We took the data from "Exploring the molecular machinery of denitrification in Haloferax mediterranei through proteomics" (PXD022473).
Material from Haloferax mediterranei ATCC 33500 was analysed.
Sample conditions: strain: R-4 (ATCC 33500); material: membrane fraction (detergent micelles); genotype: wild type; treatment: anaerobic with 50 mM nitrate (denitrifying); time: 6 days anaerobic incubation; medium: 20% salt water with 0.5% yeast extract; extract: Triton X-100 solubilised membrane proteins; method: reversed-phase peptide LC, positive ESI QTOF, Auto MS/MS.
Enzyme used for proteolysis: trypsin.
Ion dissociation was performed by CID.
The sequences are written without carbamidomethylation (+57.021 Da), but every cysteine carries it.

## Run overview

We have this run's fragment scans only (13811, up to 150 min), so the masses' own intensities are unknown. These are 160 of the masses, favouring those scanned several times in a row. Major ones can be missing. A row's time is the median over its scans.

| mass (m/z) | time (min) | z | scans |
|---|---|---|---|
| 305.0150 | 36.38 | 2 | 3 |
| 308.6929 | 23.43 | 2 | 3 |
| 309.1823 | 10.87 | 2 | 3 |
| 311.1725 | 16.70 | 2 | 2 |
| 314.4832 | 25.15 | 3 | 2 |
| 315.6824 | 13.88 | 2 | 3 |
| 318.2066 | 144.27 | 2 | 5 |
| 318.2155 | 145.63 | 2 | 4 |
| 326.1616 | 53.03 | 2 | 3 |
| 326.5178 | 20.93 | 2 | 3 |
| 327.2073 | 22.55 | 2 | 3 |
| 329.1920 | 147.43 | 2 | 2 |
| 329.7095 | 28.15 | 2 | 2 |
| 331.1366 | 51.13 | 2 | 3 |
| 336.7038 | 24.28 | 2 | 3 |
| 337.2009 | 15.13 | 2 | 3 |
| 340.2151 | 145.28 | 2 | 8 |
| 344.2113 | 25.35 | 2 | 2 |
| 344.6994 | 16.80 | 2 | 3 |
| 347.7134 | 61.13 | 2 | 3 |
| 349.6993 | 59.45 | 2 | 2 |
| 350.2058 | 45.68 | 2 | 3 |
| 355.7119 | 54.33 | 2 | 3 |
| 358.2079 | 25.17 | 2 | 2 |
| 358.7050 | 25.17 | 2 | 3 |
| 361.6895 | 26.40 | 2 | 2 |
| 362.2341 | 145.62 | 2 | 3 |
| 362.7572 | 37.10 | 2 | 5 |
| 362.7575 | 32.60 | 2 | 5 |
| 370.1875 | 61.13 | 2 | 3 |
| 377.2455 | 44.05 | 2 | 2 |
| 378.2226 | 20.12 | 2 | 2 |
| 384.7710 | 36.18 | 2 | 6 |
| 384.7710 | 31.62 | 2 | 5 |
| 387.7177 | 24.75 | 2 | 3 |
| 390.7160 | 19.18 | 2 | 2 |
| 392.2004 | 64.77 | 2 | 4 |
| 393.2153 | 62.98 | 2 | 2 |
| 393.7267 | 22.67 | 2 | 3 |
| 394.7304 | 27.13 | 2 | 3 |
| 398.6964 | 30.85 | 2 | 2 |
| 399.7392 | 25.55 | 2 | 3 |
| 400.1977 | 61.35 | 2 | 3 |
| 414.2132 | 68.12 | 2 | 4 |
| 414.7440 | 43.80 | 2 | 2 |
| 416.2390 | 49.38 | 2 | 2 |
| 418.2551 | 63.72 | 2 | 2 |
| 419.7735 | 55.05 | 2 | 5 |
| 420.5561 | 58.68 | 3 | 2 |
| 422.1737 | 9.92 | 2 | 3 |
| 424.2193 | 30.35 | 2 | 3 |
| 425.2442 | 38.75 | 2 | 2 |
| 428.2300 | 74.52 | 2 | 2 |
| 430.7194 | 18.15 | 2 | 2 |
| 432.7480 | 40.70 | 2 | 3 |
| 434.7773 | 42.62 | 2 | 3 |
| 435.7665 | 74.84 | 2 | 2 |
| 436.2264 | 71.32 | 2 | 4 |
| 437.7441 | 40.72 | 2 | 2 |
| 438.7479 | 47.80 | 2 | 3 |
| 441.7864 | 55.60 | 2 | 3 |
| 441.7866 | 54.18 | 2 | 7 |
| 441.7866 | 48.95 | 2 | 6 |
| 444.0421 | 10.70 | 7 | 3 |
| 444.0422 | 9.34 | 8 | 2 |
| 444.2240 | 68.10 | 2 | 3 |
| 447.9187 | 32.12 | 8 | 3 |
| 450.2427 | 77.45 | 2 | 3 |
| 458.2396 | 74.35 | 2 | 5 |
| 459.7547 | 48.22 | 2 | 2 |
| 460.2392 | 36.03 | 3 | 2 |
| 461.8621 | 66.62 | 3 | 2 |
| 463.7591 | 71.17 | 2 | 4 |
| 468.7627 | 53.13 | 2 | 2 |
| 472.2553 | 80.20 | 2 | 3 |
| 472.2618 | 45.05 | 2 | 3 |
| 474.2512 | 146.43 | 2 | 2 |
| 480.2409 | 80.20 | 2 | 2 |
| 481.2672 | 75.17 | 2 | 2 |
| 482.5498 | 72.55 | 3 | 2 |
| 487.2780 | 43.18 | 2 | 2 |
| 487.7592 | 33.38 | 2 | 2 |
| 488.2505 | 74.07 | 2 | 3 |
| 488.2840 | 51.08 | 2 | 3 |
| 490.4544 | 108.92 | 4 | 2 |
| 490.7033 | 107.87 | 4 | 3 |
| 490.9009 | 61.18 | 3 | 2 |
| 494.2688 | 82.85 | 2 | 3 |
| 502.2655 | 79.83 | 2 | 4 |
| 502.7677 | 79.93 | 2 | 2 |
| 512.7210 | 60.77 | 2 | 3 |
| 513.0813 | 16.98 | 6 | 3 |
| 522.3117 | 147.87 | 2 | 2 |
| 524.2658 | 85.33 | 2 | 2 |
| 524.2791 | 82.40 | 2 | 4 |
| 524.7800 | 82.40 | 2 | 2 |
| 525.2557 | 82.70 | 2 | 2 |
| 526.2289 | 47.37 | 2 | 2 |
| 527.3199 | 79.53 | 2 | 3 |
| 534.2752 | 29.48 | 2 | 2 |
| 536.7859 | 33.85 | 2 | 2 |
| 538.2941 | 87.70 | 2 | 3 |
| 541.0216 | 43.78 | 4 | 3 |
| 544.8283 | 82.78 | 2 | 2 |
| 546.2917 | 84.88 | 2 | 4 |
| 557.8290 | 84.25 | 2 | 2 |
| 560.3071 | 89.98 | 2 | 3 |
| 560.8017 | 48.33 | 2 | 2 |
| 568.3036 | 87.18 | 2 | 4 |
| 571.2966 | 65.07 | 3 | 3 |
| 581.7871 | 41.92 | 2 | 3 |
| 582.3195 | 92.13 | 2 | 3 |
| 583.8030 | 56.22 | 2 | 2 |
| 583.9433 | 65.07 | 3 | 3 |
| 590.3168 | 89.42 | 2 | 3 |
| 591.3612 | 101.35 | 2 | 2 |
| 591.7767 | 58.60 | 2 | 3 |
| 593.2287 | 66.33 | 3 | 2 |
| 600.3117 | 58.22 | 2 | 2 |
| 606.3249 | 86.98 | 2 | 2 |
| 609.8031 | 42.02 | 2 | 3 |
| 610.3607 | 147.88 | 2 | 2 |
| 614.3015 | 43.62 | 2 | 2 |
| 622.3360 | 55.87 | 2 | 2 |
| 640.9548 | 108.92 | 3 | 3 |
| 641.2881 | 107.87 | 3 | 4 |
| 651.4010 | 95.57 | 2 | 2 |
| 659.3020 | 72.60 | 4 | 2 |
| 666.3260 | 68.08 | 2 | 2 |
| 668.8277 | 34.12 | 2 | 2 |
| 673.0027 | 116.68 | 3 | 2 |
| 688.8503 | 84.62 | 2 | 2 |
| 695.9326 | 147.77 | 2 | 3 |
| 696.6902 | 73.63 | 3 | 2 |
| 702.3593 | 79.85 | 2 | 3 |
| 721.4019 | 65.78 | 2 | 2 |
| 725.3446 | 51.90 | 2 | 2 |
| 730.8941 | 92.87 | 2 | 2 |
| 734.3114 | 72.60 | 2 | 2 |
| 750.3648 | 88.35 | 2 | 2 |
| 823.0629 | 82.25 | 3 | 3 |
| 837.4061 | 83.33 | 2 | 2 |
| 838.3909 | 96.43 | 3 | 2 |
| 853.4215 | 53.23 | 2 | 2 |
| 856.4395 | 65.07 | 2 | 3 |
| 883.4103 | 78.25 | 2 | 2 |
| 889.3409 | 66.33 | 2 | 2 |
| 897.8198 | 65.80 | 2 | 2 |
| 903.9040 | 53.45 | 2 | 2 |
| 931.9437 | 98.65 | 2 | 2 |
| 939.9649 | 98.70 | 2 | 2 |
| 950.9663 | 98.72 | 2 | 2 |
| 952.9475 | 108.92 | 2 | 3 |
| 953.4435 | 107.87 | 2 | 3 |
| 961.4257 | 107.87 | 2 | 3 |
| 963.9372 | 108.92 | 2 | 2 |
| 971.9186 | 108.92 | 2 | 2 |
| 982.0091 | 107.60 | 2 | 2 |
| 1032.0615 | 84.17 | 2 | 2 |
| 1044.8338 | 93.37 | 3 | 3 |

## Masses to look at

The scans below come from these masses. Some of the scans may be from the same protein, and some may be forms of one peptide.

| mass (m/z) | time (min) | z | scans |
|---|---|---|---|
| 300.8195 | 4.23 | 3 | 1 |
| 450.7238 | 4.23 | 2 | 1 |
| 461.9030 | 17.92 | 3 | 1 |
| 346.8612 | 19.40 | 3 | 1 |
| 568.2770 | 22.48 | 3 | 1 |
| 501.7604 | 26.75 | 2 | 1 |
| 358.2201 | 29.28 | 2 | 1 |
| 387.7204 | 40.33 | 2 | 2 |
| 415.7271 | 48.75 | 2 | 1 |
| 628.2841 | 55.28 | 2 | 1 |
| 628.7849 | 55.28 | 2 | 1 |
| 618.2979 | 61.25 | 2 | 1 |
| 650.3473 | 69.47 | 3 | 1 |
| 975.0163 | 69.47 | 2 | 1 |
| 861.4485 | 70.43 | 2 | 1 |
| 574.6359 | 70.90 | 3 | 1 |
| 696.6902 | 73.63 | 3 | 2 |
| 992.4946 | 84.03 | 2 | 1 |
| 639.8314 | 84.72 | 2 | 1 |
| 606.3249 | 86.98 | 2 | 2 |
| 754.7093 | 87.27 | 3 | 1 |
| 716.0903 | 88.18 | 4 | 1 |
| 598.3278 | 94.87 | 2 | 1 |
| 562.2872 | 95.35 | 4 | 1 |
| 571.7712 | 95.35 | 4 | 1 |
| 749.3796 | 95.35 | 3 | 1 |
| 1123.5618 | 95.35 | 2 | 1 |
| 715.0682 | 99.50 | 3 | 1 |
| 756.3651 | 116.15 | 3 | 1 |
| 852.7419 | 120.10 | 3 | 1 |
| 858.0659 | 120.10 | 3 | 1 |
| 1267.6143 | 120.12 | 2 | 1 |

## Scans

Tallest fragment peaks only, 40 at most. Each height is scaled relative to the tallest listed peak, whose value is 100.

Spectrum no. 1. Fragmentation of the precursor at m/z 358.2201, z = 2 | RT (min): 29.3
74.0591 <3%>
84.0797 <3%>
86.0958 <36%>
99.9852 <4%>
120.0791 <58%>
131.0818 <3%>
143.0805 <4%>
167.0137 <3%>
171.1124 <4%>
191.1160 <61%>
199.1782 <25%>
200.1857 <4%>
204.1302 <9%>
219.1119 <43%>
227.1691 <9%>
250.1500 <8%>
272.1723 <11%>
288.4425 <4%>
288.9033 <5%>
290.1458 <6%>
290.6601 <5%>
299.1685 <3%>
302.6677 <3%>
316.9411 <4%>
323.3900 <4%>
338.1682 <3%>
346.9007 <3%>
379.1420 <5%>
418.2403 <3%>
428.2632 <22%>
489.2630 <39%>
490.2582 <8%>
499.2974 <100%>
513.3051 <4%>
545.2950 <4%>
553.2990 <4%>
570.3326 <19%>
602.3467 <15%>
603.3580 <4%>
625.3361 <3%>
Candidate: LLDAVGK
ID confidence: 90%
Protein: Cell division protein FtsZ (ftsZ, Q9V2S6)
Peaks accounted for: 84.0797 (immonium K-NH3), 86.0958 (immonium L/I), 199.1782 (a2), 204.1302 (y2), 489.2630 (y5), 602.3467 (y6)

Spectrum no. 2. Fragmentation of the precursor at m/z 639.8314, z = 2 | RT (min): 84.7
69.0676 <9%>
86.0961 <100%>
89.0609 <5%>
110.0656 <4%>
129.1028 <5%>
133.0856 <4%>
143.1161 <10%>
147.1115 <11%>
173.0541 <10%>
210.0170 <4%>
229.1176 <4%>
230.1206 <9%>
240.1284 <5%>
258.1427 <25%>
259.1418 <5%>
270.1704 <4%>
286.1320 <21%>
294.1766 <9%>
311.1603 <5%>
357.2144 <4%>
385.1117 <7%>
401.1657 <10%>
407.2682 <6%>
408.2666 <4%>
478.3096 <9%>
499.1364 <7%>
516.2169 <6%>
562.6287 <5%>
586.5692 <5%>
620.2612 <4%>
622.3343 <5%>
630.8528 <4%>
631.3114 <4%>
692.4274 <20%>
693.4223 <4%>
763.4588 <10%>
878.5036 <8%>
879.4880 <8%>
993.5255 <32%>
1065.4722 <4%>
Candidate: DGIDDATLALFK
ID confidence: 99%
Protein: Alpha/beta hydrolase (hydD, I3R523)
Peaks accounted for: 86.0961 (immonium L/I), 129.1028 (y1-H2O), 147.1115 (y1), 173.0541 (b2), 229.1176 (int(ID)), 258.1427 (a3), 294.1766 (y2), 401.1657 (b4), 407.2682 (y3), 478.3096 (y4), 631.3114 (parent-NH3(2+)), 692.4274 (y6), 763.4588 (y7), 878.5036 (y8), 993.5255 (y9)

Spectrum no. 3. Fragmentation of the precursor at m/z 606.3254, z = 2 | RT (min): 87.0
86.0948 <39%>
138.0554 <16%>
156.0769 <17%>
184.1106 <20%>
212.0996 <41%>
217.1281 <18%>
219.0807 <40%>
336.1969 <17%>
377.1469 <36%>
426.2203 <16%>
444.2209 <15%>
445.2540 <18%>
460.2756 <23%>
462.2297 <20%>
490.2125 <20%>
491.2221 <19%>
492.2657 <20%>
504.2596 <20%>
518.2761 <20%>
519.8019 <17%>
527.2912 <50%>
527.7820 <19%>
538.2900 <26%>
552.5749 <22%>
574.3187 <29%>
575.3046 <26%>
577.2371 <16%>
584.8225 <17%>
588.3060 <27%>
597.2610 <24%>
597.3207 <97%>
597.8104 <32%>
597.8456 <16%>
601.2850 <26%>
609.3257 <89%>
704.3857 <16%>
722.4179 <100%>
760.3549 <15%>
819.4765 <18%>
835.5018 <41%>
Candidate: GTAM[Oxidation]ILSSLFR
ID confidence: 90%
Protein: Alpha/beta hydrolase (hydD, I3R523)
Peaks accounted for: 86.0948 (immonium L/I), 212.0996 (b3-H2O), 219.0807 (int(AM[Oxidation])), 377.1469 (b4), 527.2912 (y9(2+)), 597.3207 (parent-H2O(2+)), 597.8104 (parent-NH3(2+)), 722.4179 (y6), 835.5018 (y7)

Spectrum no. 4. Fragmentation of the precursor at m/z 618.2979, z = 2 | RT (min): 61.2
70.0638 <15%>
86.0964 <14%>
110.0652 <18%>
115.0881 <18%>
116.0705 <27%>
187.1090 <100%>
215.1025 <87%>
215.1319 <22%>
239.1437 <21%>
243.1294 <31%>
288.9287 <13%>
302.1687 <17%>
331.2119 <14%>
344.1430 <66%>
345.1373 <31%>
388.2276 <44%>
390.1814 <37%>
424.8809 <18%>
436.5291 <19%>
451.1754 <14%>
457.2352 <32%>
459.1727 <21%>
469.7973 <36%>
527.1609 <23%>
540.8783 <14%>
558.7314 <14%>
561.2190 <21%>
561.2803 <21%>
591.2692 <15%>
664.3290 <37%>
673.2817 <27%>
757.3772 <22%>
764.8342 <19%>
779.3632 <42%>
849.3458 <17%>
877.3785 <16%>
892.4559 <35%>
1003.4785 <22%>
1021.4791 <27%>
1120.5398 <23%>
Candidate: DVELDEFGGVR
ID confidence: 99%
Protein: DNA-directed RNA polymerase subunit Rpo12 (rpoP, I3R289)
Peaks accounted for: 86.0964 (immonium L/I), 187.1090 (a2), 215.1025 (b2), 331.2119 (y3), 344.1430 (b3), 388.2276 (y4), 390.1814 (y7(2+)), 457.2352 (b4), 664.3290 (y6), 779.3632 (y7), 892.4559 (y8), 1003.4785 (y9-H2O), 1021.4791 (y9), 1120.5398 (y10)

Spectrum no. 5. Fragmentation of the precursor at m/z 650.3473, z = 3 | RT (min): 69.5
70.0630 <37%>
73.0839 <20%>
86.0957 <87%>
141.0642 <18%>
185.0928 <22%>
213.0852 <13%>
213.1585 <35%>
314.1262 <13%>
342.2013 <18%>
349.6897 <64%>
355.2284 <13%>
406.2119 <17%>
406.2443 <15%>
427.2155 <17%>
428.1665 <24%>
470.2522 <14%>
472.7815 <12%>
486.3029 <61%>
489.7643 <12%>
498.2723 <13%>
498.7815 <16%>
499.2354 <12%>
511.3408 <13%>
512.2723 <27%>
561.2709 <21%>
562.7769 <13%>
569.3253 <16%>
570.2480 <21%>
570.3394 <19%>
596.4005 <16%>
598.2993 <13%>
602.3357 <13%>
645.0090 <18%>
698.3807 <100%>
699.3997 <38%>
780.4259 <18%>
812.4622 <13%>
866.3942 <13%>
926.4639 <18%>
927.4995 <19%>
Candidate: IVEQVAANPTDIPDPITR
ID confidence: 90%
Protein: Copper-containing nitrite reductase (aniA, I3R6L2)
Peaks accounted for: 70.0630 (immonium P), 86.0957 (immonium L/I), 185.0928 (int(PD-CO)), 213.0852 (int(PD)), 213.1585 (b2), 342.2013 (b3), 349.6897 (y6(2+)), 427.2155 (int(PTDI)), 470.2522 (b4), 486.3029 (y4), 569.3253 (b5), 698.3807 (y6)

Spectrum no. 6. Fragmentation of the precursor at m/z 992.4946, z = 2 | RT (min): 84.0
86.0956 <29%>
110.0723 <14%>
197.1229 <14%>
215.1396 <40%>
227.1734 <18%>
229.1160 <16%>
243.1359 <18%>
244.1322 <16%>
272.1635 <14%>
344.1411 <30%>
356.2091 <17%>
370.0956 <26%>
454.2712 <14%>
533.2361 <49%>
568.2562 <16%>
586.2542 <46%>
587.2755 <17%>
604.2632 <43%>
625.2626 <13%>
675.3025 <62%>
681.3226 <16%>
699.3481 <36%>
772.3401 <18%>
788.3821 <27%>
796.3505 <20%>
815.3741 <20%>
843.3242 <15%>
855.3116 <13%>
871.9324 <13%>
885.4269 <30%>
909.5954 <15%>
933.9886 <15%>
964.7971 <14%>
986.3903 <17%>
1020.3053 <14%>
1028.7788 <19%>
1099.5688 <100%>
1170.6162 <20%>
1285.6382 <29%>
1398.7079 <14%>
Candidate: EILDDIDAPTIIAAGDADR
ID confidence: 99%
Protein: Alpha/beta hydrolase (hydD, I3R523)
Peaks accounted for: 86.0956 (immonium L/I), 215.1396 (a2), 227.1734 (int(IL)), 229.1160 (int(LD)), 243.1359 (b2), 344.1411 (int(LDD)), 533.2361 (y5), 568.2562 (b5-H2O), 586.2542 (y6-H2O), 604.2632 (y6), 675.3025 (y7), 699.3481 (b6), 788.3821 (y8), 885.4269 (b8), 1099.5688 (y11), 1170.6162 (y12), 1285.6382 (y13), 1398.7079 (y14)

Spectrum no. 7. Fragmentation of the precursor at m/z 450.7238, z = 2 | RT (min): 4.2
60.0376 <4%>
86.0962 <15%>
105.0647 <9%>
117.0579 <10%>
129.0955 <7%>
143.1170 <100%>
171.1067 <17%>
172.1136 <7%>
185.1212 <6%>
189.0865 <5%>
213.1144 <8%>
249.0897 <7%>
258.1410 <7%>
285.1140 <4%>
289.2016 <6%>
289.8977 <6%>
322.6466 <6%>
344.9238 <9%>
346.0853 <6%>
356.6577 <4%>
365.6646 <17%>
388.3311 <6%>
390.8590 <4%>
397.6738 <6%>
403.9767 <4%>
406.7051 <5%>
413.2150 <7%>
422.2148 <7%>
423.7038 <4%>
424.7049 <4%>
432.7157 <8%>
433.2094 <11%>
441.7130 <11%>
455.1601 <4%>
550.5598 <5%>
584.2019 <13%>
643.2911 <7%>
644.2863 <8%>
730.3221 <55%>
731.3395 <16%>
Candidate: GLSTEHEK
ID confidence: 80%
Other contenders: other (20%)
Protein: Small ribosomal subunit protein uS19 (rps19, I3R7Q5), if the peptide is right
Peaks accounted for: 86.0962 (immonium L/I), 143.1170 (a2), 189.0865 (int(ST)), 258.1410 (b3), 413.2150 (y3), 422.2148 (y7(2+)), 441.7130 (parent-H2O(2+)), 730.3221 (y6)

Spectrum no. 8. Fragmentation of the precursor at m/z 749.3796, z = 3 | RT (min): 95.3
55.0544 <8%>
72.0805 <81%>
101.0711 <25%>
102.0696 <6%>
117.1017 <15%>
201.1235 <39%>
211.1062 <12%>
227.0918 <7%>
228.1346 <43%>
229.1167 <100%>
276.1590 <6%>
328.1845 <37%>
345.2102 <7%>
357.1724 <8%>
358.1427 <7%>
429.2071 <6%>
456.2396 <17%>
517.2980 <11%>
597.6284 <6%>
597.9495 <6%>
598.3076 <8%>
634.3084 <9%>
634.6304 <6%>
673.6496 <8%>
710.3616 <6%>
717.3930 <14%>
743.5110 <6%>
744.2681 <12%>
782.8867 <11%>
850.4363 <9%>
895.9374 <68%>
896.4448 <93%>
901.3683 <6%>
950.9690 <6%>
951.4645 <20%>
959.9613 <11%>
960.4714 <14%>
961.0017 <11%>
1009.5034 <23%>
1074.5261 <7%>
Candidate: VEVQPEMIGHYLGEFQLTR
ID confidence: 90%
Protein: Small ribosomal subunit protein uS19 (rps19, I3R7Q5)
Peaks accounted for: 72.0805 (immonium V), 101.0711 (immonium Q), 201.1235 (a2), 211.1062 (b2-H2O), 228.1346 (int(VQ)), 229.1167 (b2), 276.1590 (y2), 328.1845 (b3), 357.1724 (int(EVQ)), 358.1427 (int(PEM)), 456.2396 (b4), 517.2980 (y4), 782.8867 (y13(2+)), 850.4363 (y7), 895.9374 (y15(2+)), 896.4448 (y15(2+) isotope), 950.9690 (y16-H2O(2+)), 951.4645 (y16-NH3(2+)), 959.9613 (y16(2+)), 960.4714 (y16(2+) isotope), 1009.5034 (y17(2+))

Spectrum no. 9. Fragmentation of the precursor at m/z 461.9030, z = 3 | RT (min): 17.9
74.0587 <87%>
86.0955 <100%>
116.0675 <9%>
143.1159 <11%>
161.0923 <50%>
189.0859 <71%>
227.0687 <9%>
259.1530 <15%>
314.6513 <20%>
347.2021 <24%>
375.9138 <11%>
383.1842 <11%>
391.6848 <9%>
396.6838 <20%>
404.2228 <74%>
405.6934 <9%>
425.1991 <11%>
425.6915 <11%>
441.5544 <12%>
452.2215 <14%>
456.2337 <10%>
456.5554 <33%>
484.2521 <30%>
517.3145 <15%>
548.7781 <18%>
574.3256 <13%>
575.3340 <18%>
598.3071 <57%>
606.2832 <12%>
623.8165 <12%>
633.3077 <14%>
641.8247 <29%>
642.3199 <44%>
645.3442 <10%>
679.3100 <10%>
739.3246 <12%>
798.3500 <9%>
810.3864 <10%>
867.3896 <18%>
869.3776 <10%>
Candidate: TSVEHGQAGIGATR
ID confidence: 99%
Protein: Small ribosomal subunit protein uS19 (rps19, I3R7Q5)
Peaks accounted for: 74.0587 (a1), 86.0955 (immonium L/I), 161.0923 (a2), 189.0859 (b2), 259.1530 (y5(2+)), 347.2021 (y3), 396.6838 (b8-H2O(2+)), 404.2228 (y4), 405.6934 (b8(2+)), 425.1991 (b9-H2O(2+)), 425.6915 (b9-NH3(2+)), 456.2337 (parent-NH3(3+)), 484.2521 (y10(2+)), 517.3145 (y5), 548.7781 (y11(2+)), 574.3256 (y6), 598.3071 (y12(2+)), 633.3077 (y13-NH3(2+)), 641.8247 (y13(2+)), 739.3246 (b7), 867.3896 (b9)

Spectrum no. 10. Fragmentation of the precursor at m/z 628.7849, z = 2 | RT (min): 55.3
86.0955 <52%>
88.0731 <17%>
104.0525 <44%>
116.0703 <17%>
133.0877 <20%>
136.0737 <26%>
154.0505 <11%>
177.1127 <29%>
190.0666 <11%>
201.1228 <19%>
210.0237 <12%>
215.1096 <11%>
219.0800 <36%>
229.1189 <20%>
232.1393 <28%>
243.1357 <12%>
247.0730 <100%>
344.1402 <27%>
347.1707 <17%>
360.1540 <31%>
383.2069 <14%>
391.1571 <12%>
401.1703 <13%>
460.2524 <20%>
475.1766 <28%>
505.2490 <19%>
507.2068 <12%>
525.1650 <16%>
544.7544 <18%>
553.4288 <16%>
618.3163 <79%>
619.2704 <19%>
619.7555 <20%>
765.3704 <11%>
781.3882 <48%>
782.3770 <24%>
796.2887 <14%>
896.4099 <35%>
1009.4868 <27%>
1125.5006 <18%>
Candidate: MDLDYGTLDGR isolated at M+1
ID confidence: 99%
Protein: Alpha/beta hydrolase (hydD, I3R523)
Peaks accounted for: 86.0955 (immonium L/I), 104.0525 (immonium M), 136.0737 (immonium Y), 201.1228 (int(DL-CO)), 219.0800 (a2), 229.1189 (int(DL)), 232.1393 (y2), 247.0730 (b2), 347.1707 (y3), 360.1540 (b3), 460.2524 (y4), 475.1766 (b4), 505.2490 (y9(2+)), 507.2068 (int(DLDY)), 618.3163 (y6), 619.2704 (parent-H2O(2+)), 781.3882 (y7), 896.4099 (y8), 1009.4868 (y9)

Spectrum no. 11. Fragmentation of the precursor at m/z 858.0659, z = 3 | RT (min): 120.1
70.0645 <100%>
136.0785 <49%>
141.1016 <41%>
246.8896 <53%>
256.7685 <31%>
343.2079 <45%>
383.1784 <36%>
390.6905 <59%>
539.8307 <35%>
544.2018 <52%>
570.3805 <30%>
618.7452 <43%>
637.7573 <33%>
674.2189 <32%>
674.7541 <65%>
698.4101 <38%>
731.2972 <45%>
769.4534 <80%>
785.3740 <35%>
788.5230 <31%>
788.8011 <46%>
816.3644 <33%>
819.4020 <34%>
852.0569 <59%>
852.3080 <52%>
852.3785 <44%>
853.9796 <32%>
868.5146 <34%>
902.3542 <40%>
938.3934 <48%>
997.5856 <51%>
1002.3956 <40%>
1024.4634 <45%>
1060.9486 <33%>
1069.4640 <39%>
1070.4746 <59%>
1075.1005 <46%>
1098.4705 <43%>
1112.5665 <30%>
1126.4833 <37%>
Candidate: GYTLEELQDMELDEVAELLPAR and a calcium ion in place of two protons (+37.947 Da), position not fixed by the fragments
ID confidence: 40%
Other contenders: other (60%)
Protein: Small ribosomal subunit protein uS19 (rps19, I3R7Q5), if the peptide is right
Peaks accounted for: 70.0645 (immonium P), 136.0785 (immonium Y), 343.2079 (y3), 698.4101 (y6), 769.4534 (y7), 852.0569 (parent-H2O(3+)), 852.3785 (parent-NH3(3+)), 868.5146 (y8), 997.5856 (y9), 1060.9486 (y18-NH3(2+)), 1069.4640 (y18(2+)), 1112.5665 (y10)

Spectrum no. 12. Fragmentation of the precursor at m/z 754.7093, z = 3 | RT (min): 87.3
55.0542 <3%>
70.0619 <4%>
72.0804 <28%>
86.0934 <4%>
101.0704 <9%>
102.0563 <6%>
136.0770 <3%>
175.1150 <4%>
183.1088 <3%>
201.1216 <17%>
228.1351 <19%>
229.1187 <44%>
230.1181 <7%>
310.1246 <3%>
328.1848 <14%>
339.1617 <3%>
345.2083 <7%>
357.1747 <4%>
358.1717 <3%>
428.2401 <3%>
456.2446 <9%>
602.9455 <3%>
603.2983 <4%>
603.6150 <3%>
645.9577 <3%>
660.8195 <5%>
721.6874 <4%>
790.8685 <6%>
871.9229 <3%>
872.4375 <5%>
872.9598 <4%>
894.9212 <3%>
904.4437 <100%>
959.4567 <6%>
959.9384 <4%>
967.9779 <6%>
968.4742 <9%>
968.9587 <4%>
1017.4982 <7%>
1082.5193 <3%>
Compared with scan 8, the neutral mass is about 15.99 Da heavier. Recurring here: scan 8's b2, b3 and b4. Moved by the same mass, divided by the ion's charge: scan 8's y16(2+) to 967.9779, y17(2+) to 1017.4982.
Candidate: VEVQPEM[Oxidation]IGHYLGEFQLTR
ID confidence: 60%
Other contenders: other (40%)
Protein: Small ribosomal subunit protein uS19 (rps19, I3R7Q5), if the peptide is right
Peaks accounted for: 72.0804 (immonium V), 86.0934 (immonium L/I), 101.0704 (immonium Q), 102.0563 (immonium E), 136.0770 (immonium Y), 201.1216 (a2), 229.1187 (b2), 328.1848 (b3), 357.1747 (int(EVQ)), 456.2446 (b4), 721.6874 (y18(3+)), 790.8685 (b14-H2O(2+)), 959.4567 (y16-NH3(2+)), 967.9779 (y16(2+)), 968.4742 (y16(2+) isotope), 1017.4982 (y17(2+))

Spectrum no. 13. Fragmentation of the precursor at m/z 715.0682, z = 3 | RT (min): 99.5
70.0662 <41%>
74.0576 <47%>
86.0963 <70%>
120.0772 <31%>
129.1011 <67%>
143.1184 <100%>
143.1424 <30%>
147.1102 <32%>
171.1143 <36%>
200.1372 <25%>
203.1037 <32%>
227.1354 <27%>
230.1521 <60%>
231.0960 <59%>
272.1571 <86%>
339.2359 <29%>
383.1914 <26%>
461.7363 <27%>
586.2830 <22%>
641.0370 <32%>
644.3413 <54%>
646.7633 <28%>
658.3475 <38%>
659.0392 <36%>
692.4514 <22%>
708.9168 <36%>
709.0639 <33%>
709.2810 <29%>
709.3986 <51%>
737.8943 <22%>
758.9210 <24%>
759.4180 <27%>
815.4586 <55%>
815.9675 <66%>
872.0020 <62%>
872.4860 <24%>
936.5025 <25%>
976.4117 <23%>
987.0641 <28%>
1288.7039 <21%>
Candidate: GITELITKPGLVNLDFADVK
ID confidence: 90%
Protein: Cell division protein FtsZ (ftsZ, Q9V2S6)
Peaks accounted for: 70.0662 (immonium P), 86.0963 (immonium L/I), 120.0772 (immonium F), 129.1011 (y1-H2O), 143.1184 (a2), 147.1102 (y1), 171.1143 (b2), 231.0960 (int(TE)), 272.1571 (b3), 383.1914 (b4-H2O), 644.3413 (y12(2+)), 709.0639 (parent-H2O(3+)), 709.3986 (parent-NH3(3+)), 758.9210 (y14(2+)), 759.4180 (y14(2+) isotope), 815.4586 (y15(2+)), 815.9675 (y15(2+) isotope), 872.0020 (y16(2+)), 987.0641 (y18(2+))

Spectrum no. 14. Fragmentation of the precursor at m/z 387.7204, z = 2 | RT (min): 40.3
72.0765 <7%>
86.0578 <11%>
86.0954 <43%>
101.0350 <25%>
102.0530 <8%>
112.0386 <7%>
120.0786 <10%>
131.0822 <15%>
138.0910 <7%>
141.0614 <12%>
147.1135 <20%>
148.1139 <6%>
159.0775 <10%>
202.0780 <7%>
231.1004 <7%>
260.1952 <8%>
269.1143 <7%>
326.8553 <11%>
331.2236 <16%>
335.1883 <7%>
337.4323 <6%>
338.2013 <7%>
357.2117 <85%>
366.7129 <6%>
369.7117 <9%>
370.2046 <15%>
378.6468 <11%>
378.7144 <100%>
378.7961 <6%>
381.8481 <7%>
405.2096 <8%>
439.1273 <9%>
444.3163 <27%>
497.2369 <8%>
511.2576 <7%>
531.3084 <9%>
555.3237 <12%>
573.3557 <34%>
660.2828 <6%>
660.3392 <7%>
Candidate: unknown

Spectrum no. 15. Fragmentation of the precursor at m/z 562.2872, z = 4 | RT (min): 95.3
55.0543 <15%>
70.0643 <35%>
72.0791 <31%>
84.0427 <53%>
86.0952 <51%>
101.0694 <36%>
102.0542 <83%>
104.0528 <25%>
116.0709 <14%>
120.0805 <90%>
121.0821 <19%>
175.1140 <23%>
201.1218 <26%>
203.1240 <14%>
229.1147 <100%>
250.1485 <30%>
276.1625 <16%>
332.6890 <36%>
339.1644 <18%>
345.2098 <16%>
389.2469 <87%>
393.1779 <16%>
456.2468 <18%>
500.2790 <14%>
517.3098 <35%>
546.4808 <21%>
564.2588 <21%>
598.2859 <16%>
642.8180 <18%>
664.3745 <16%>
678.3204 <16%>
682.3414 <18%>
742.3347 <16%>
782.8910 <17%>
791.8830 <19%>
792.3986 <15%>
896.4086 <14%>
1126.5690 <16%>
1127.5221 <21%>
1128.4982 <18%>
Same neutral mass as scan 8, at another charge and at about the same time. Shared peaks include scan 8's b2, b4, y2, y4 and y13(2+).
Candidate: VEVQPEMIGHYLGEFQLTR
ID confidence: 90%
Protein: Small ribosomal subunit protein uS19 (rps19, I3R7Q5)
Peaks accounted for: 70.0643 (immonium P), 72.0791 (immonium V), 84.0427 (immonium E-H2O), 86.0952 (immonium L/I), 101.0694 (immonium Q), 102.0542 (immonium E), 104.0528 (immonium M), 120.0805 (immonium F), 121.0821 (immonium F isotope), 175.1140 (y1), 201.1218 (a2), 229.1147 (b2), 250.1485 (y4-H2O(2+)), 276.1625 (y2), 332.6890 (y5(2+)), 389.2469 (y3), 456.2468 (b4), 500.2790 (y4-NH3), 517.3098 (y4), 664.3745 (y5), 682.3414 (b6), 782.8910 (y13(2+)), 791.8830 (b14(2+)), 1126.5690 (y9)

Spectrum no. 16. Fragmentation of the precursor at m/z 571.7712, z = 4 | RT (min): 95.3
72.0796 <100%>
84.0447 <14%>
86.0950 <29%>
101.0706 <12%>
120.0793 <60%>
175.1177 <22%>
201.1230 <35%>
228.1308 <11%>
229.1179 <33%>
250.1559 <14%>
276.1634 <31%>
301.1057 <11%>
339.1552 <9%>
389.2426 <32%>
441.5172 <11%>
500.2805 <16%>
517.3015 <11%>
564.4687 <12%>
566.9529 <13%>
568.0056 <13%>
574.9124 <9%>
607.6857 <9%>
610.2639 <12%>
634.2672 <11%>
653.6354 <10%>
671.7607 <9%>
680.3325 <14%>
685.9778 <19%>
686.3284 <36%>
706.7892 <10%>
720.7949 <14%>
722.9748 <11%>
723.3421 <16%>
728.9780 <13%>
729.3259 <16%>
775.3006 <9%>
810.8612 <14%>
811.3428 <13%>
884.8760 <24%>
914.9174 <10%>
Candidate: VEVQPEMIGHYLGEFQLTR plus a calcium ion in place of two protons (+37.947 Da), site not determined
ID confidence: 40%
Other contenders: other (60%)
Protein: Small ribosomal subunit protein uS19 (rps19, I3R7Q5), if the peptide is right
Peaks accounted for: 72.0796 (immonium V), 84.0447 (immonium E-H2O), 86.0950 (immonium L/I), 101.0706 (immonium Q), 120.0793 (immonium F), 175.1177 (y1), 201.1230 (a2), 228.1308 (int(VQ)), 229.1179 (b2), 250.1559 (y4-H2O(2+)), 276.1634 (y2), 389.2426 (y3), 500.2805 (y4-NH3), 517.3015 (y4), 685.9778 (y17(3+)), 810.8612 (b14(2+)), 914.9174 (y15(2+))

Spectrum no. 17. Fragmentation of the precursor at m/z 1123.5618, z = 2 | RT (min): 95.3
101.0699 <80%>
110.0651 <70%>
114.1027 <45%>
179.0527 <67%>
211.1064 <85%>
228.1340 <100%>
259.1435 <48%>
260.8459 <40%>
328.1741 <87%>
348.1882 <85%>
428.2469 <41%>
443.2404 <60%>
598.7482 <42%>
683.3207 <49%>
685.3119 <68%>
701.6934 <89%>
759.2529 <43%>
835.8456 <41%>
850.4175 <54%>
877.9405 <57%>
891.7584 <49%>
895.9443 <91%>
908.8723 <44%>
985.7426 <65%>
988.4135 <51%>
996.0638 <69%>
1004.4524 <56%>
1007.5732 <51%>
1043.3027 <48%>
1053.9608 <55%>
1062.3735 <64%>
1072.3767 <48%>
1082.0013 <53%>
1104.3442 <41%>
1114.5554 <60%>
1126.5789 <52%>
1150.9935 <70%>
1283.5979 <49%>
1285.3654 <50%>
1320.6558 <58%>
Candidate: VEVQPEMIGHYLGEFQLTR
ID confidence: 60%
Other contenders: other (40%)
Protein: Small ribosomal subunit protein uS19 (rps19, I3R7Q5), if the peptide is right
Peaks accounted for: 101.0699 (immonium Q), 211.1064 (b2-H2O), 259.1435 (y2-NH3), 895.9443 (y15(2+)), 1114.5554 (parent-H2O(2+)), 1126.5789 (y9), 1283.5979 (b11), 1320.6558 (y11)

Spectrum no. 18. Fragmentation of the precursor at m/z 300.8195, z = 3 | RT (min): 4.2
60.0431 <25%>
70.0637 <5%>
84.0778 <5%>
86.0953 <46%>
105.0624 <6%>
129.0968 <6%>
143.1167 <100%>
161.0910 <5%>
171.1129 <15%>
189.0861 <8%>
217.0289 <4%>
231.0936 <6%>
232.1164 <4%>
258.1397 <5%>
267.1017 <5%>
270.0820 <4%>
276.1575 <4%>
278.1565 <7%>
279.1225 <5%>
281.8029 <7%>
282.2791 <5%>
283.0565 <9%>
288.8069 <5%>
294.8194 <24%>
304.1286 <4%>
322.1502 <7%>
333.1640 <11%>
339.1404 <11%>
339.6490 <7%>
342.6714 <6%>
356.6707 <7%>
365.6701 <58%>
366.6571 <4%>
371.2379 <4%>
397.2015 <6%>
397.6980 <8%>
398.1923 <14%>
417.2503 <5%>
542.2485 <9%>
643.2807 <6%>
Candidate: GLSTEHEK
ID confidence: 75%
Other contenders: other (25%)
Protein: Small ribosomal subunit protein uS19 (rps19, I3R7Q5), if the peptide is right
Peaks accounted for: 60.0431 (immonium S), 86.0953 (immonium L/I), 143.1167 (a2), 161.0910 (int(ST-CO)), 171.1129 (b2), 189.0861 (int(ST)), 231.0936 (int(TE)), 258.1397 (b3), 276.1575 (y2), 294.8194 (parent-H2O(3+)), 322.1502 (y5(2+)), 356.6707 (y6-H2O(2+)), 365.6701 (y6(2+)), 542.2485 (y4)

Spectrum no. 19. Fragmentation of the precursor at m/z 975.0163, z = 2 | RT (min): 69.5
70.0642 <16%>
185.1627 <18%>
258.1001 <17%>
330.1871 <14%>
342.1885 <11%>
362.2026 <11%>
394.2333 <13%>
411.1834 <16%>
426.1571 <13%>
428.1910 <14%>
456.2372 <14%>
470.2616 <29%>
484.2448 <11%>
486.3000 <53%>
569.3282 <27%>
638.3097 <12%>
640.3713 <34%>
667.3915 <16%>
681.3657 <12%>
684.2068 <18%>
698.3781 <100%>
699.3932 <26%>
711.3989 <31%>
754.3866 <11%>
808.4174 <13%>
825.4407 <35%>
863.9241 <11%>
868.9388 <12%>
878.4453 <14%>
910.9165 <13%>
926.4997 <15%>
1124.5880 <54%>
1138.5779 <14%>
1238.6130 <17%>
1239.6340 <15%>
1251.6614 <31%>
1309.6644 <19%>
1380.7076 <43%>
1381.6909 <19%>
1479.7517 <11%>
The same neutral mass as scan 5, in a different charge state and at about the same time. Recurring here: that scan's b4, b5, y4 and y6.
Candidate: IVEQVAANPTDIPDPITR
ID confidence: 99%
Protein: Copper-containing nitrite reductase (aniA, I3R6L2)
Peaks accounted for: 70.0642 (immonium P), 185.1627 (a2), 470.2616 (b4), 486.3000 (y4), 569.3282 (b5), 640.3713 (b6), 681.3657 (y6-NH3), 698.3781 (y6), 711.3989 (b7), 808.4174 (b8-NH3), 825.4407 (b8), 868.9388 (y16(2+)), 926.4997 (y8), 1124.5880 (y10), 1138.5779 (b11), 1238.6130 (y11), 1251.6614 (b12), 1309.6644 (y12), 1380.7076 (y13), 1479.7517 (y14)

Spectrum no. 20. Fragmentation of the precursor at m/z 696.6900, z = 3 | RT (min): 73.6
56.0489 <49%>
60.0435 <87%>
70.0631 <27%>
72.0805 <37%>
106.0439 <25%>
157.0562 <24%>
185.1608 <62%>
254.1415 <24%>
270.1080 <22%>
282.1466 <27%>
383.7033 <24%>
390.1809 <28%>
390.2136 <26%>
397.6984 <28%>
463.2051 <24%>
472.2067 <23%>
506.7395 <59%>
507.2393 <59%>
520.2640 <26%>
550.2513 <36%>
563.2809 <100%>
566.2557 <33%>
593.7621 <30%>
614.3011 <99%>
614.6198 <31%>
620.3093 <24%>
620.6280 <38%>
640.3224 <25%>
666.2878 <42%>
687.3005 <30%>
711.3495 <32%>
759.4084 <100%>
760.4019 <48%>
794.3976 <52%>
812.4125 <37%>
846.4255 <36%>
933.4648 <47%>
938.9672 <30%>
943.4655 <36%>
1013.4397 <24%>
Candidate: LVPPGSTTVATMSSPVPGDFK
ID confidence: 60%
Other contenders: other (40%)
Protein: Copper-containing nitrite reductase (aniA, I3R6L2), if the peptide is right
Peaks accounted for: 60.0435 (immonium S), 70.0631 (immonium P), 72.0805 (immonium V), 270.1080 (int(PGD)), 282.1466 (y5(2+)), 563.2809 (y5), 759.4084 (y7), 846.4255 (y8), 933.4648 (y9)

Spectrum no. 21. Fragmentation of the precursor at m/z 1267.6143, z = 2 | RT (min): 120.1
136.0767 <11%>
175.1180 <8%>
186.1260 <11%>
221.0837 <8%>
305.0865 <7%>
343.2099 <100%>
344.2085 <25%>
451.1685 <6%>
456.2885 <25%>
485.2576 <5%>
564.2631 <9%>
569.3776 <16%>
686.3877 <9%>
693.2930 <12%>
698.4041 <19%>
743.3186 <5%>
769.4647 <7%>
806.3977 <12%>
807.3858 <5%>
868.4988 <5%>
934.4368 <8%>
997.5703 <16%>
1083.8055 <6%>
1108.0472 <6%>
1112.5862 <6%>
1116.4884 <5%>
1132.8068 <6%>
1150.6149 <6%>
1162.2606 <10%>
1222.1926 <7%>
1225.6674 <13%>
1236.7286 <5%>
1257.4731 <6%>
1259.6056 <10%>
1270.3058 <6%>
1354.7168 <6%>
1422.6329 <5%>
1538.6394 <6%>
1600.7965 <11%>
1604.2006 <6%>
Candidate: GYTLEELQDMELDEVAELLPAR
ID confidence: 99%
Protein: Small ribosomal subunit protein uS19 (rps19, I3R7Q5)
Peaks accounted for: 136.0767 (immonium Y), 175.1180 (y1), 343.2099 (y3), 456.2885 (y4), 485.2576 (int(LEEL)), 564.2631 (b5), 569.3776 (y5), 769.4647 (y7), 806.3977 (b7), 934.4368 (b8), 997.5703 (y9), 1112.5862 (y10), 1225.6674 (y11), 1354.7168 (y12), 1422.6329 (b12), 1600.7965 (y14)

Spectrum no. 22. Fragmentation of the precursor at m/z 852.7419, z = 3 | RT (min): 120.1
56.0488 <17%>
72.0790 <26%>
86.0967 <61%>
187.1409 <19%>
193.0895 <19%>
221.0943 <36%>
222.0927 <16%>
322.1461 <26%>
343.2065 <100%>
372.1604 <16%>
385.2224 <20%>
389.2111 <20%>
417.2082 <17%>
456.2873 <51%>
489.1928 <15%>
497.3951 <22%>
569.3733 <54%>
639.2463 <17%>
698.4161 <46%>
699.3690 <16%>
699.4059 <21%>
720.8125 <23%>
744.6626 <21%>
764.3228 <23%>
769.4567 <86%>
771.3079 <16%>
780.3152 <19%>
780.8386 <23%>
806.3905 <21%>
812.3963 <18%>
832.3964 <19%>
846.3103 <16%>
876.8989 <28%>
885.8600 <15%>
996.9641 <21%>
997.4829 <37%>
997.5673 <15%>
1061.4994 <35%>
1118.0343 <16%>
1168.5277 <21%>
Compared with scan 21, the neutral mass is about 21.99 Da heavier. Recurring here: scan 21's b7, y3, y4, y5, y7 and y9.
Candidate: GYTLEELQDMELDEVAELLPAR plus a sodium ion in place of a proton (+21.982 Da), site not determined
ID confidence: 90%
Protein: Small ribosomal subunit protein uS19 (rps19, I3R7Q5)
Peaks accounted for: 72.0790 (immonium V), 86.0967 (immonium L/I), 221.0943 (b2), 322.1461 (b3), 343.2065 (y3), 417.2082 (b4-H2O), 456.2873 (y4), 569.3733 (y5), 698.4161 (y6), 769.4567 (y7), 806.3905 (b7), 996.9641 (y17(2+)), 997.5673 (y9), 1061.4994 (y18(2+)), 1118.0343 (y19(2+))

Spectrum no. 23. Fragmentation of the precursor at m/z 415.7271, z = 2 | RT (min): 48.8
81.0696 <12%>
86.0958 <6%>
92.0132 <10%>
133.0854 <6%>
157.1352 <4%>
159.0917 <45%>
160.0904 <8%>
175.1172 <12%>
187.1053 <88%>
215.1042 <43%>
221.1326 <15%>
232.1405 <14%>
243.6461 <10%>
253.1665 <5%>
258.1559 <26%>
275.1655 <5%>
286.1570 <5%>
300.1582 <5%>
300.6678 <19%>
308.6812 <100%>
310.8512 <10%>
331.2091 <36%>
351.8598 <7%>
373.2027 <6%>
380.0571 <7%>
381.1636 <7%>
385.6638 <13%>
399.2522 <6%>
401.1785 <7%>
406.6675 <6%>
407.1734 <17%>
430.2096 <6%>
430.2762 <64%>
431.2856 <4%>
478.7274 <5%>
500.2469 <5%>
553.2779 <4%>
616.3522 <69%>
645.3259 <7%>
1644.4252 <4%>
Candidate: DVWVVGR
ID confidence: 98%
Protein: Alpha/beta hydrolase (hydD, I3R523)
Peaks accounted for: 159.0917 (immonium W), 175.1172 (y1), 187.1053 (a2), 215.1042 (b2), 232.1405 (y2), 286.1570 (int(VW)), 308.6812 (y5(2+)), 331.2091 (y3), 401.1785 (b3), 430.2762 (y4), 500.2469 (b4), 616.3522 (y5)

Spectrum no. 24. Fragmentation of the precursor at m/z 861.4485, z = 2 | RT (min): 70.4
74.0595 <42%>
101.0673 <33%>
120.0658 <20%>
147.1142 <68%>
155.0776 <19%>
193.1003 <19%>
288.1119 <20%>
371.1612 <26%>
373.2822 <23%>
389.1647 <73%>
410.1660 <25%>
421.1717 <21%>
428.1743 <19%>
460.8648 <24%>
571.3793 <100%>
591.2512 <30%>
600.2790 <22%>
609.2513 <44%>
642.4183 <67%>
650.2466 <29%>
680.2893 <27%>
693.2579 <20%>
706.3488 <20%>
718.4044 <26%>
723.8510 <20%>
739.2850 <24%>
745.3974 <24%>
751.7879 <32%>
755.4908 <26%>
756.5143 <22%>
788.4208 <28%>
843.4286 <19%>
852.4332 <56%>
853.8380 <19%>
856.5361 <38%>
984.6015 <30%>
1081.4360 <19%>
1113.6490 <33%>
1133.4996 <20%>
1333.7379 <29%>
Candidate: ESATGYEQTLAPTLLK
ID confidence: 99%
Protein: Alpha/beta hydrolase (hydD, I3R523)
Peaks accounted for: 74.0595 (immonium T), 147.1142 (y1), 371.1612 (b4-H2O), 373.2822 (y3), 389.1647 (b4), 421.1717 (int(YEQ)), 428.1743 (b5-H2O), 571.3793 (y5), 591.2512 (b6-H2O), 609.2513 (b6), 642.4183 (y6), 755.4908 (y7), 788.4208 (y15-NH3(2+)), 852.4332 (parent-H2O(2+)), 856.5361 (y8), 984.6015 (y9), 1113.6490 (y10), 1133.4996 (b11-H2O), 1333.7379 (y12)

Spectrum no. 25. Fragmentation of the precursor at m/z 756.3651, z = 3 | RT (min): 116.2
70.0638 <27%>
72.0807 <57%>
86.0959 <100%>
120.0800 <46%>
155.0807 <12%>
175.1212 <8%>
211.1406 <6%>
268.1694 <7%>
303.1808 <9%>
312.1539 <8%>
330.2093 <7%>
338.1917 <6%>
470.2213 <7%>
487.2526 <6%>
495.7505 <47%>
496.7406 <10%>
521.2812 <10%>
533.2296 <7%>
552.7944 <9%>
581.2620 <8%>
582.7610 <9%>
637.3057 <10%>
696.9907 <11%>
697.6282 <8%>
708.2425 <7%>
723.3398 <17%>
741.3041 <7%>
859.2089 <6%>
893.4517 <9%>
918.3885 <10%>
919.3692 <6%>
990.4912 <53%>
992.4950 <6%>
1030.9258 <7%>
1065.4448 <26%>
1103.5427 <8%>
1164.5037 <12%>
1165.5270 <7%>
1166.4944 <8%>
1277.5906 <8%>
Candidate: FGDSDADPLFVLPGLSDAFQR
ID confidence: 99%
Protein: Alpha/beta hydrolase (hydD, I3R523)
Peaks accounted for: 70.0638 (immonium P), 72.0807 (immonium V), 86.0959 (immonium L/I), 120.0800 (immonium F), 155.0807 (int(PG)), 175.1212 (y1), 303.1808 (y2), 470.2213 (int(PGLSD)), 495.7505 (y9(2+)), 521.2812 (y4), 708.2425 (b7), 723.3398 (y6), 893.4517 (y8), 918.3885 (b9), 990.4912 (y9), 1065.4448 (b10), 1164.5037 (b11), 1277.5906 (b12)

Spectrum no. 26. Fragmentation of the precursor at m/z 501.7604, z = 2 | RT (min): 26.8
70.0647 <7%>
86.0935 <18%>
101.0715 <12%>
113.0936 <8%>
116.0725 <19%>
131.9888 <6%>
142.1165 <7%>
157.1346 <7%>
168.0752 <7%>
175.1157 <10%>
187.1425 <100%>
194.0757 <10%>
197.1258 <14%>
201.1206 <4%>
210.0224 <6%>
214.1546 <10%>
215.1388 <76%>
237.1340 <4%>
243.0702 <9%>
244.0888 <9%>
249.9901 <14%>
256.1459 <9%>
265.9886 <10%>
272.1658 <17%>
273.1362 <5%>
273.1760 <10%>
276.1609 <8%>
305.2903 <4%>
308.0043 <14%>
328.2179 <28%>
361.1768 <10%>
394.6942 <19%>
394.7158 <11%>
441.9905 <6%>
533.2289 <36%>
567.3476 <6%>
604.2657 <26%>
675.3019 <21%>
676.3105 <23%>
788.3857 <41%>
Compared with scan 6, this peptide measures about 981.47 Da lighter. Recurring here: scan 6's y5, y6, y7 and y8.
Candidate: TIIAAGDADR
ID confidence: 99%
Protein: Alpha/beta hydrolase (hydD, I3R523)
Peaks accounted for: 86.0935 (immonium L/I), 175.1157 (y1), 187.1425 (a2), 197.1258 (b2-H2O), 215.1388 (b2), 328.2179 (b3), 361.1768 (y3), 394.6942 (y8(2+)), 533.2289 (y5), 604.2657 (y6), 675.3019 (y7), 788.3857 (y8)

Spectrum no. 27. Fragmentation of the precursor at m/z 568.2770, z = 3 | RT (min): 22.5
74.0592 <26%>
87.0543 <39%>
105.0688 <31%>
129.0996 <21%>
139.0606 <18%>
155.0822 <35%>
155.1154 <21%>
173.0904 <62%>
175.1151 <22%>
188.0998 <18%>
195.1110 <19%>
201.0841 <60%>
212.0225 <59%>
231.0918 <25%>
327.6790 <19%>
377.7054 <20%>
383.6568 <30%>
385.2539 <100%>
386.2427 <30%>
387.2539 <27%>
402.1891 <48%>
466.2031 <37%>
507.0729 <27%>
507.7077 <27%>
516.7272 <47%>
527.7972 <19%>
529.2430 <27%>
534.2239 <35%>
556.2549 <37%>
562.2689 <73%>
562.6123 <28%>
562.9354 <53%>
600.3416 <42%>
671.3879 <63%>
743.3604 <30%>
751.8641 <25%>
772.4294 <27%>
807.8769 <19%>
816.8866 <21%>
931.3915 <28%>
Candidate: AENKTEEETANTPIR
ID confidence: 90%
Protein: Small ribosomal subunit protein uS19 (rps19, I3R7Q5)
Peaks accounted for: 74.0592 (immonium T), 87.0543 (immonium N), 173.0904 (a2), 201.0841 (b2), 327.6790 (y6-NH3(2+)), 385.2539 (y3), 466.2031 (b8(2+)), 516.7272 (b9(2+)), 562.2689 (parent-H2O(3+)), 562.6123 (parent-NH3(3+)), 600.3416 (y5), 671.3879 (y6), 743.3604 (y13-NH3(2+)), 751.8641 (y13(2+)), 772.4294 (y7), 807.8769 (y14-NH3(2+)), 931.3915 (b8)

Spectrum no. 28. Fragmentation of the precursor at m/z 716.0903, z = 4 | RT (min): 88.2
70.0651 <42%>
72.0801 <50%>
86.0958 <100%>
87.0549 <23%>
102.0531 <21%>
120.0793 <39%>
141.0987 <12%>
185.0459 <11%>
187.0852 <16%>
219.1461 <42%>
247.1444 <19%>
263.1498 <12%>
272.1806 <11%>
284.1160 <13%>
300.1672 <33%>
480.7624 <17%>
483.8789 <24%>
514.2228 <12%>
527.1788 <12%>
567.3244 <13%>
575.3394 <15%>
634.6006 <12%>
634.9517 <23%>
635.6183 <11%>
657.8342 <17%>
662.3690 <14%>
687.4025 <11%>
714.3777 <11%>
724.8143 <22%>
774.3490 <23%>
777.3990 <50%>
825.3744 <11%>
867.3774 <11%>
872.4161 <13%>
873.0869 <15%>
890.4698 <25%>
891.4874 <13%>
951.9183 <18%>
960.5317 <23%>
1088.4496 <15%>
Candidate: FVDFRPVVPADAVISCTACLEHDSR
ID confidence: 60%
Other contenders: other (40%)
Protein: Alpha/beta hydrolase (hydD, I3R523), if the peptide is right
Peaks accounted for: 70.0651 (immonium P), 72.0801 (immonium V), 86.0958 (immonium L/I), 120.0793 (immonium F), 219.1461 (a2), 247.1444 (b2), 480.7624 (b8(2+)), 657.8342 (b12(2+)), 724.8143 (y12(2+)), 774.3490 (y13(2+)), 867.3774 (y15(2+)), 872.4161 (y23(3+)), 960.5317 (b8)

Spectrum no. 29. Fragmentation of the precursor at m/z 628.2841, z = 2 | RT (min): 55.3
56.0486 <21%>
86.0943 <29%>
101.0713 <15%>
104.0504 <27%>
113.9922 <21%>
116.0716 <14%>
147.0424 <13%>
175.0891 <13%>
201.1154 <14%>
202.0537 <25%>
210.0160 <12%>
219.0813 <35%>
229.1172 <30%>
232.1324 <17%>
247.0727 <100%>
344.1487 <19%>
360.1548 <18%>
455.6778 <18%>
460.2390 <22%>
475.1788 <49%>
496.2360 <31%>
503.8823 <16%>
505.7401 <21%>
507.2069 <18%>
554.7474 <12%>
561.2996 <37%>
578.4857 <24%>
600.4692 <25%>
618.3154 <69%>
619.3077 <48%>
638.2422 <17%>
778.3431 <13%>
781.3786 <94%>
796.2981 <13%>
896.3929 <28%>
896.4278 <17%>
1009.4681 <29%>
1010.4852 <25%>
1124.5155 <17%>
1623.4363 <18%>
Candidate: MDLDYGTLDGR
ID confidence: 99%
Protein: Alpha/beta hydrolase (hydD, I3R523)
Peaks accounted for: 86.0943 (immonium L/I), 104.0504 (immonium M), 219.0813 (a2), 229.1172 (int(DL)), 247.0727 (b2), 360.1548 (b3), 460.2390 (y4), 475.1788 (b4), 496.2360 (y9-H2O(2+)), 507.2069 (int(DLDY)), 561.2996 (y5), 618.3154 (y6), 638.2422 (b5), 781.3786 (y7), 796.2981 (b7), 896.3929 (y8), 1124.5155 (y10)

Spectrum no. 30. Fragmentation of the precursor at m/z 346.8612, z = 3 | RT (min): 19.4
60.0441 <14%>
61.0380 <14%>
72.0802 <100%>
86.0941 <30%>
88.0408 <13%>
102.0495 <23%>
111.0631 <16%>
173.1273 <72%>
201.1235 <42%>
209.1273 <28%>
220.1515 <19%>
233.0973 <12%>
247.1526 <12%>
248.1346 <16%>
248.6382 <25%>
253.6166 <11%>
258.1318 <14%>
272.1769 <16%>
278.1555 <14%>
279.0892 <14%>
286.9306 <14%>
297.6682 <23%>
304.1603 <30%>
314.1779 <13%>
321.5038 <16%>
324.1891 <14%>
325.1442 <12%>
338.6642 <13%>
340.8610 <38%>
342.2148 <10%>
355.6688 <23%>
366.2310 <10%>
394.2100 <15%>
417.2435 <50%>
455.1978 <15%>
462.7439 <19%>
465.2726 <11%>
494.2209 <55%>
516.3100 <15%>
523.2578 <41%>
Candidate: unassigned

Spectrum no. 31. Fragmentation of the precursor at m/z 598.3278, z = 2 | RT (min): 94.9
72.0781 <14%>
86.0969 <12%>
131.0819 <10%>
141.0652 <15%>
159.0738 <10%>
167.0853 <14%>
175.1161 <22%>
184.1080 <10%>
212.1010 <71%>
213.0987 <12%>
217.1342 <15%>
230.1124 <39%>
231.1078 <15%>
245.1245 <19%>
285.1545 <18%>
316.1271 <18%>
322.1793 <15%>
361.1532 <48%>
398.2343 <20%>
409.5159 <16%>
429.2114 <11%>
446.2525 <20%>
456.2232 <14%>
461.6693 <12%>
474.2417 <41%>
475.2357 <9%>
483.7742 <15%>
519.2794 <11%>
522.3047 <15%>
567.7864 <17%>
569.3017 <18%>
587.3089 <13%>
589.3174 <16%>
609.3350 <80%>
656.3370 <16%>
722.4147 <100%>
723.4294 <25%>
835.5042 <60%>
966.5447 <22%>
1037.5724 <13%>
Against scan 3, the neutral mass is about 16.00 Da lighter. Recurring here: scan 3's y6 and y7. Shifted by that mass: scan 3's b4 to 361.1532.
Candidate: GTAMILSSLFR
ID confidence: 99%
Protein: Alpha/beta hydrolase (hydD, I3R523)
Peaks accounted for: 86.0969 (immonium L/I), 131.0819 (a2), 141.0652 (b2-H2O), 159.0738 (b2), 175.1161 (y1), 212.1010 (b3-H2O), 230.1124 (b3), 361.1532 (b4), 456.2232 (b5-H2O), 474.2417 (b5), 483.7742 (y8(2+)), 522.3047 (y4), 569.3017 (b6-H2O), 589.3174 (parent-H2O(2+)), 609.3350 (y5), 656.3370 (b7-H2O), 722.4147 (y6), 835.5042 (y7), 966.5447 (y8), 1037.5724 (y9)

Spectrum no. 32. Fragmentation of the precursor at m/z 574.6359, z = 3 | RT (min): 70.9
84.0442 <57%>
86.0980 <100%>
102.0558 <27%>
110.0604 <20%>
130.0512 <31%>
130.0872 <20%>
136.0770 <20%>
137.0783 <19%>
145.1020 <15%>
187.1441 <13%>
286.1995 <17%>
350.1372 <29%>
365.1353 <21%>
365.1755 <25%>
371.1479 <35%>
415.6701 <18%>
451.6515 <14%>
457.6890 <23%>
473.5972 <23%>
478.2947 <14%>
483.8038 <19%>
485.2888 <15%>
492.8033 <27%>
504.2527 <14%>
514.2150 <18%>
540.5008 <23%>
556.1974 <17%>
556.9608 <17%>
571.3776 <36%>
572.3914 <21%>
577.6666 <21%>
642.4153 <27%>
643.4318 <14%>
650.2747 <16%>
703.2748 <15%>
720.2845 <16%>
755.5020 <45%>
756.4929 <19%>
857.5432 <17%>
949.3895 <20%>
Same neutral mass as scan 24, in a different charge state and at about the same time. Shared peaks include scan 24's y5, y6 and y7.
Candidate: ESATGYEQTLAPTLLK
ID confidence: 90%
Protein: Alpha/beta hydrolase (hydD, I3R523)
Peaks accounted for: 84.0442 (immonium E-H2O), 86.0980 (immonium L/I), 102.0558 (a1), 130.0872 (y1-NH3), 136.0770 (immonium Y), 187.1441 (y3(2+)), 286.1995 (y5(2+)), 483.8038 (y9-H2O(2+)), 492.8033 (y9(2+)), 571.3776 (y5), 642.4153 (y6), 720.2845 (b7-H2O), 755.5020 (y7), 949.3895 (b9-H2O)

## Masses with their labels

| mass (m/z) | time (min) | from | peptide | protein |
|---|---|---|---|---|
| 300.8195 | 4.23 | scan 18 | GLSTEHEK (uncertain) | rps19, if the peptide is right |
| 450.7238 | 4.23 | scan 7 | GLSTEHEK (uncertain) | rps19, if the peptide is right |
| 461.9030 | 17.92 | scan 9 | TSVEHGQAGIGATR | rps19 |
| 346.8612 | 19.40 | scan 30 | unassigned | - |
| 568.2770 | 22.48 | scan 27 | AENKTEEETANTPIR | rps19 |
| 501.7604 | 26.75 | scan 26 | TIIAAGDADR | hydD |
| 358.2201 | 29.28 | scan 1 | LLDAVGK | ftsZ |
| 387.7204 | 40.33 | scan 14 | unassigned | - |
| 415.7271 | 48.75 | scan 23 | DVWVVGR | hydD |
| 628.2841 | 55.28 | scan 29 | MDLDYGTLDGR | hydD |
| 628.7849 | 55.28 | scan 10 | MDLDYGTLDGR isolated at M+1 | hydD |
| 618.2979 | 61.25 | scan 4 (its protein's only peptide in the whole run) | DVELDEFGGVR | rpoP (rests on one peptide) |
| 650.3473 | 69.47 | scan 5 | IVEQVAANPTDIPDPITR | aniA |
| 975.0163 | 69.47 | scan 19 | IVEQVAANPTDIPDPITR | aniA |
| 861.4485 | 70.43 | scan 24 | ESATGYEQTLAPTLLK | hydD |
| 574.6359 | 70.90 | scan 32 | ESATGYEQTLAPTLLK | hydD |
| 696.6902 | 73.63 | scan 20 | LVPPGSTTVATMSSPVPGDFK (uncertain) | aniA, if the peptide is right |
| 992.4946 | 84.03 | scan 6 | EILDDIDAPTIIAAGDADR | hydD |
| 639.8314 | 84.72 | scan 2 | DGIDDATLALFK | hydD |
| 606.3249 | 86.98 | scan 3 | GTAM[Oxidation]ILSSLFR | hydD |
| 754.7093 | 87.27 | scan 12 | VEVQPEM[Oxidation]IGHYLGEFQLTR (uncertain) | rps19, if the peptide is right |
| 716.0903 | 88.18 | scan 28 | FVDFRPVVPADAVISCTACLEHDSR (uncertain) | hydD, if the peptide is right |
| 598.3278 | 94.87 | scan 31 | GTAMILSSLFR | hydD |
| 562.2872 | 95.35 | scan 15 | VEVQPEMIGHYLGEFQLTR | rps19 |
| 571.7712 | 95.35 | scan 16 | VEVQPEMIGHYLGEFQLTR, carrying a calcium ion in place of two protons (+37.947 Da) at an undetermined site (only a guess) | rps19, if the peptide is right |
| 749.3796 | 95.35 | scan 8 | VEVQPEMIGHYLGEFQLTR | rps19 |
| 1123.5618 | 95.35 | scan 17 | VEVQPEMIGHYLGEFQLTR (uncertain) | rps19, if the peptide is right |
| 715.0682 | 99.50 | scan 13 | GITELITKPGLVNLDFADVK | ftsZ |
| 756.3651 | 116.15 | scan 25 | FGDSDADPLFVLPGLSDAFQR | hydD |
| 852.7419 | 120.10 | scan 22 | GYTLEELQDMELDEVAELLPAR plus a sodium ion in place of a proton (+21.982 Da), site not determined | rps19 |
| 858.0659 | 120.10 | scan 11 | GYTLEELQDMELDEVAELLPAR and a calcium ion in place of two protons (+37.947 Da), position not fixed by the fragments (only a guess) | rps19, if the peptide is right |
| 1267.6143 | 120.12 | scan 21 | GYTLEELQDMELDEVAELLPAR | rps19 |

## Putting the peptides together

- Scans 1 and 13: 2 peptides of Cell division protein FtsZ (ftsZ, Q9V2S6). These scans cover residues 205-211 and 231-250 of its 377 residues.
- Scans 2, 3, 6, 10, 23, 24, 25, 26, 29, 31 and 32: 8 peptides of Alpha/beta hydrolase (hydD, I3R523). These scans cover residues 1-11, 17-37, 43-53, 59-65, 159-174, 204-222 and 234-245 of its 277 residues. Scan 28 may belong here too.
- Scans 8, 9, 15, 21, 22 and 27: 4 peptides of Small ribosomal subunit protein uS19 (rps19, I3R7Q5). These scans cover residues 17-38, 58-72 and 100-132 of its 140 residues. Scans 7, 11, 12, 16, 17 and 18 may belong here too.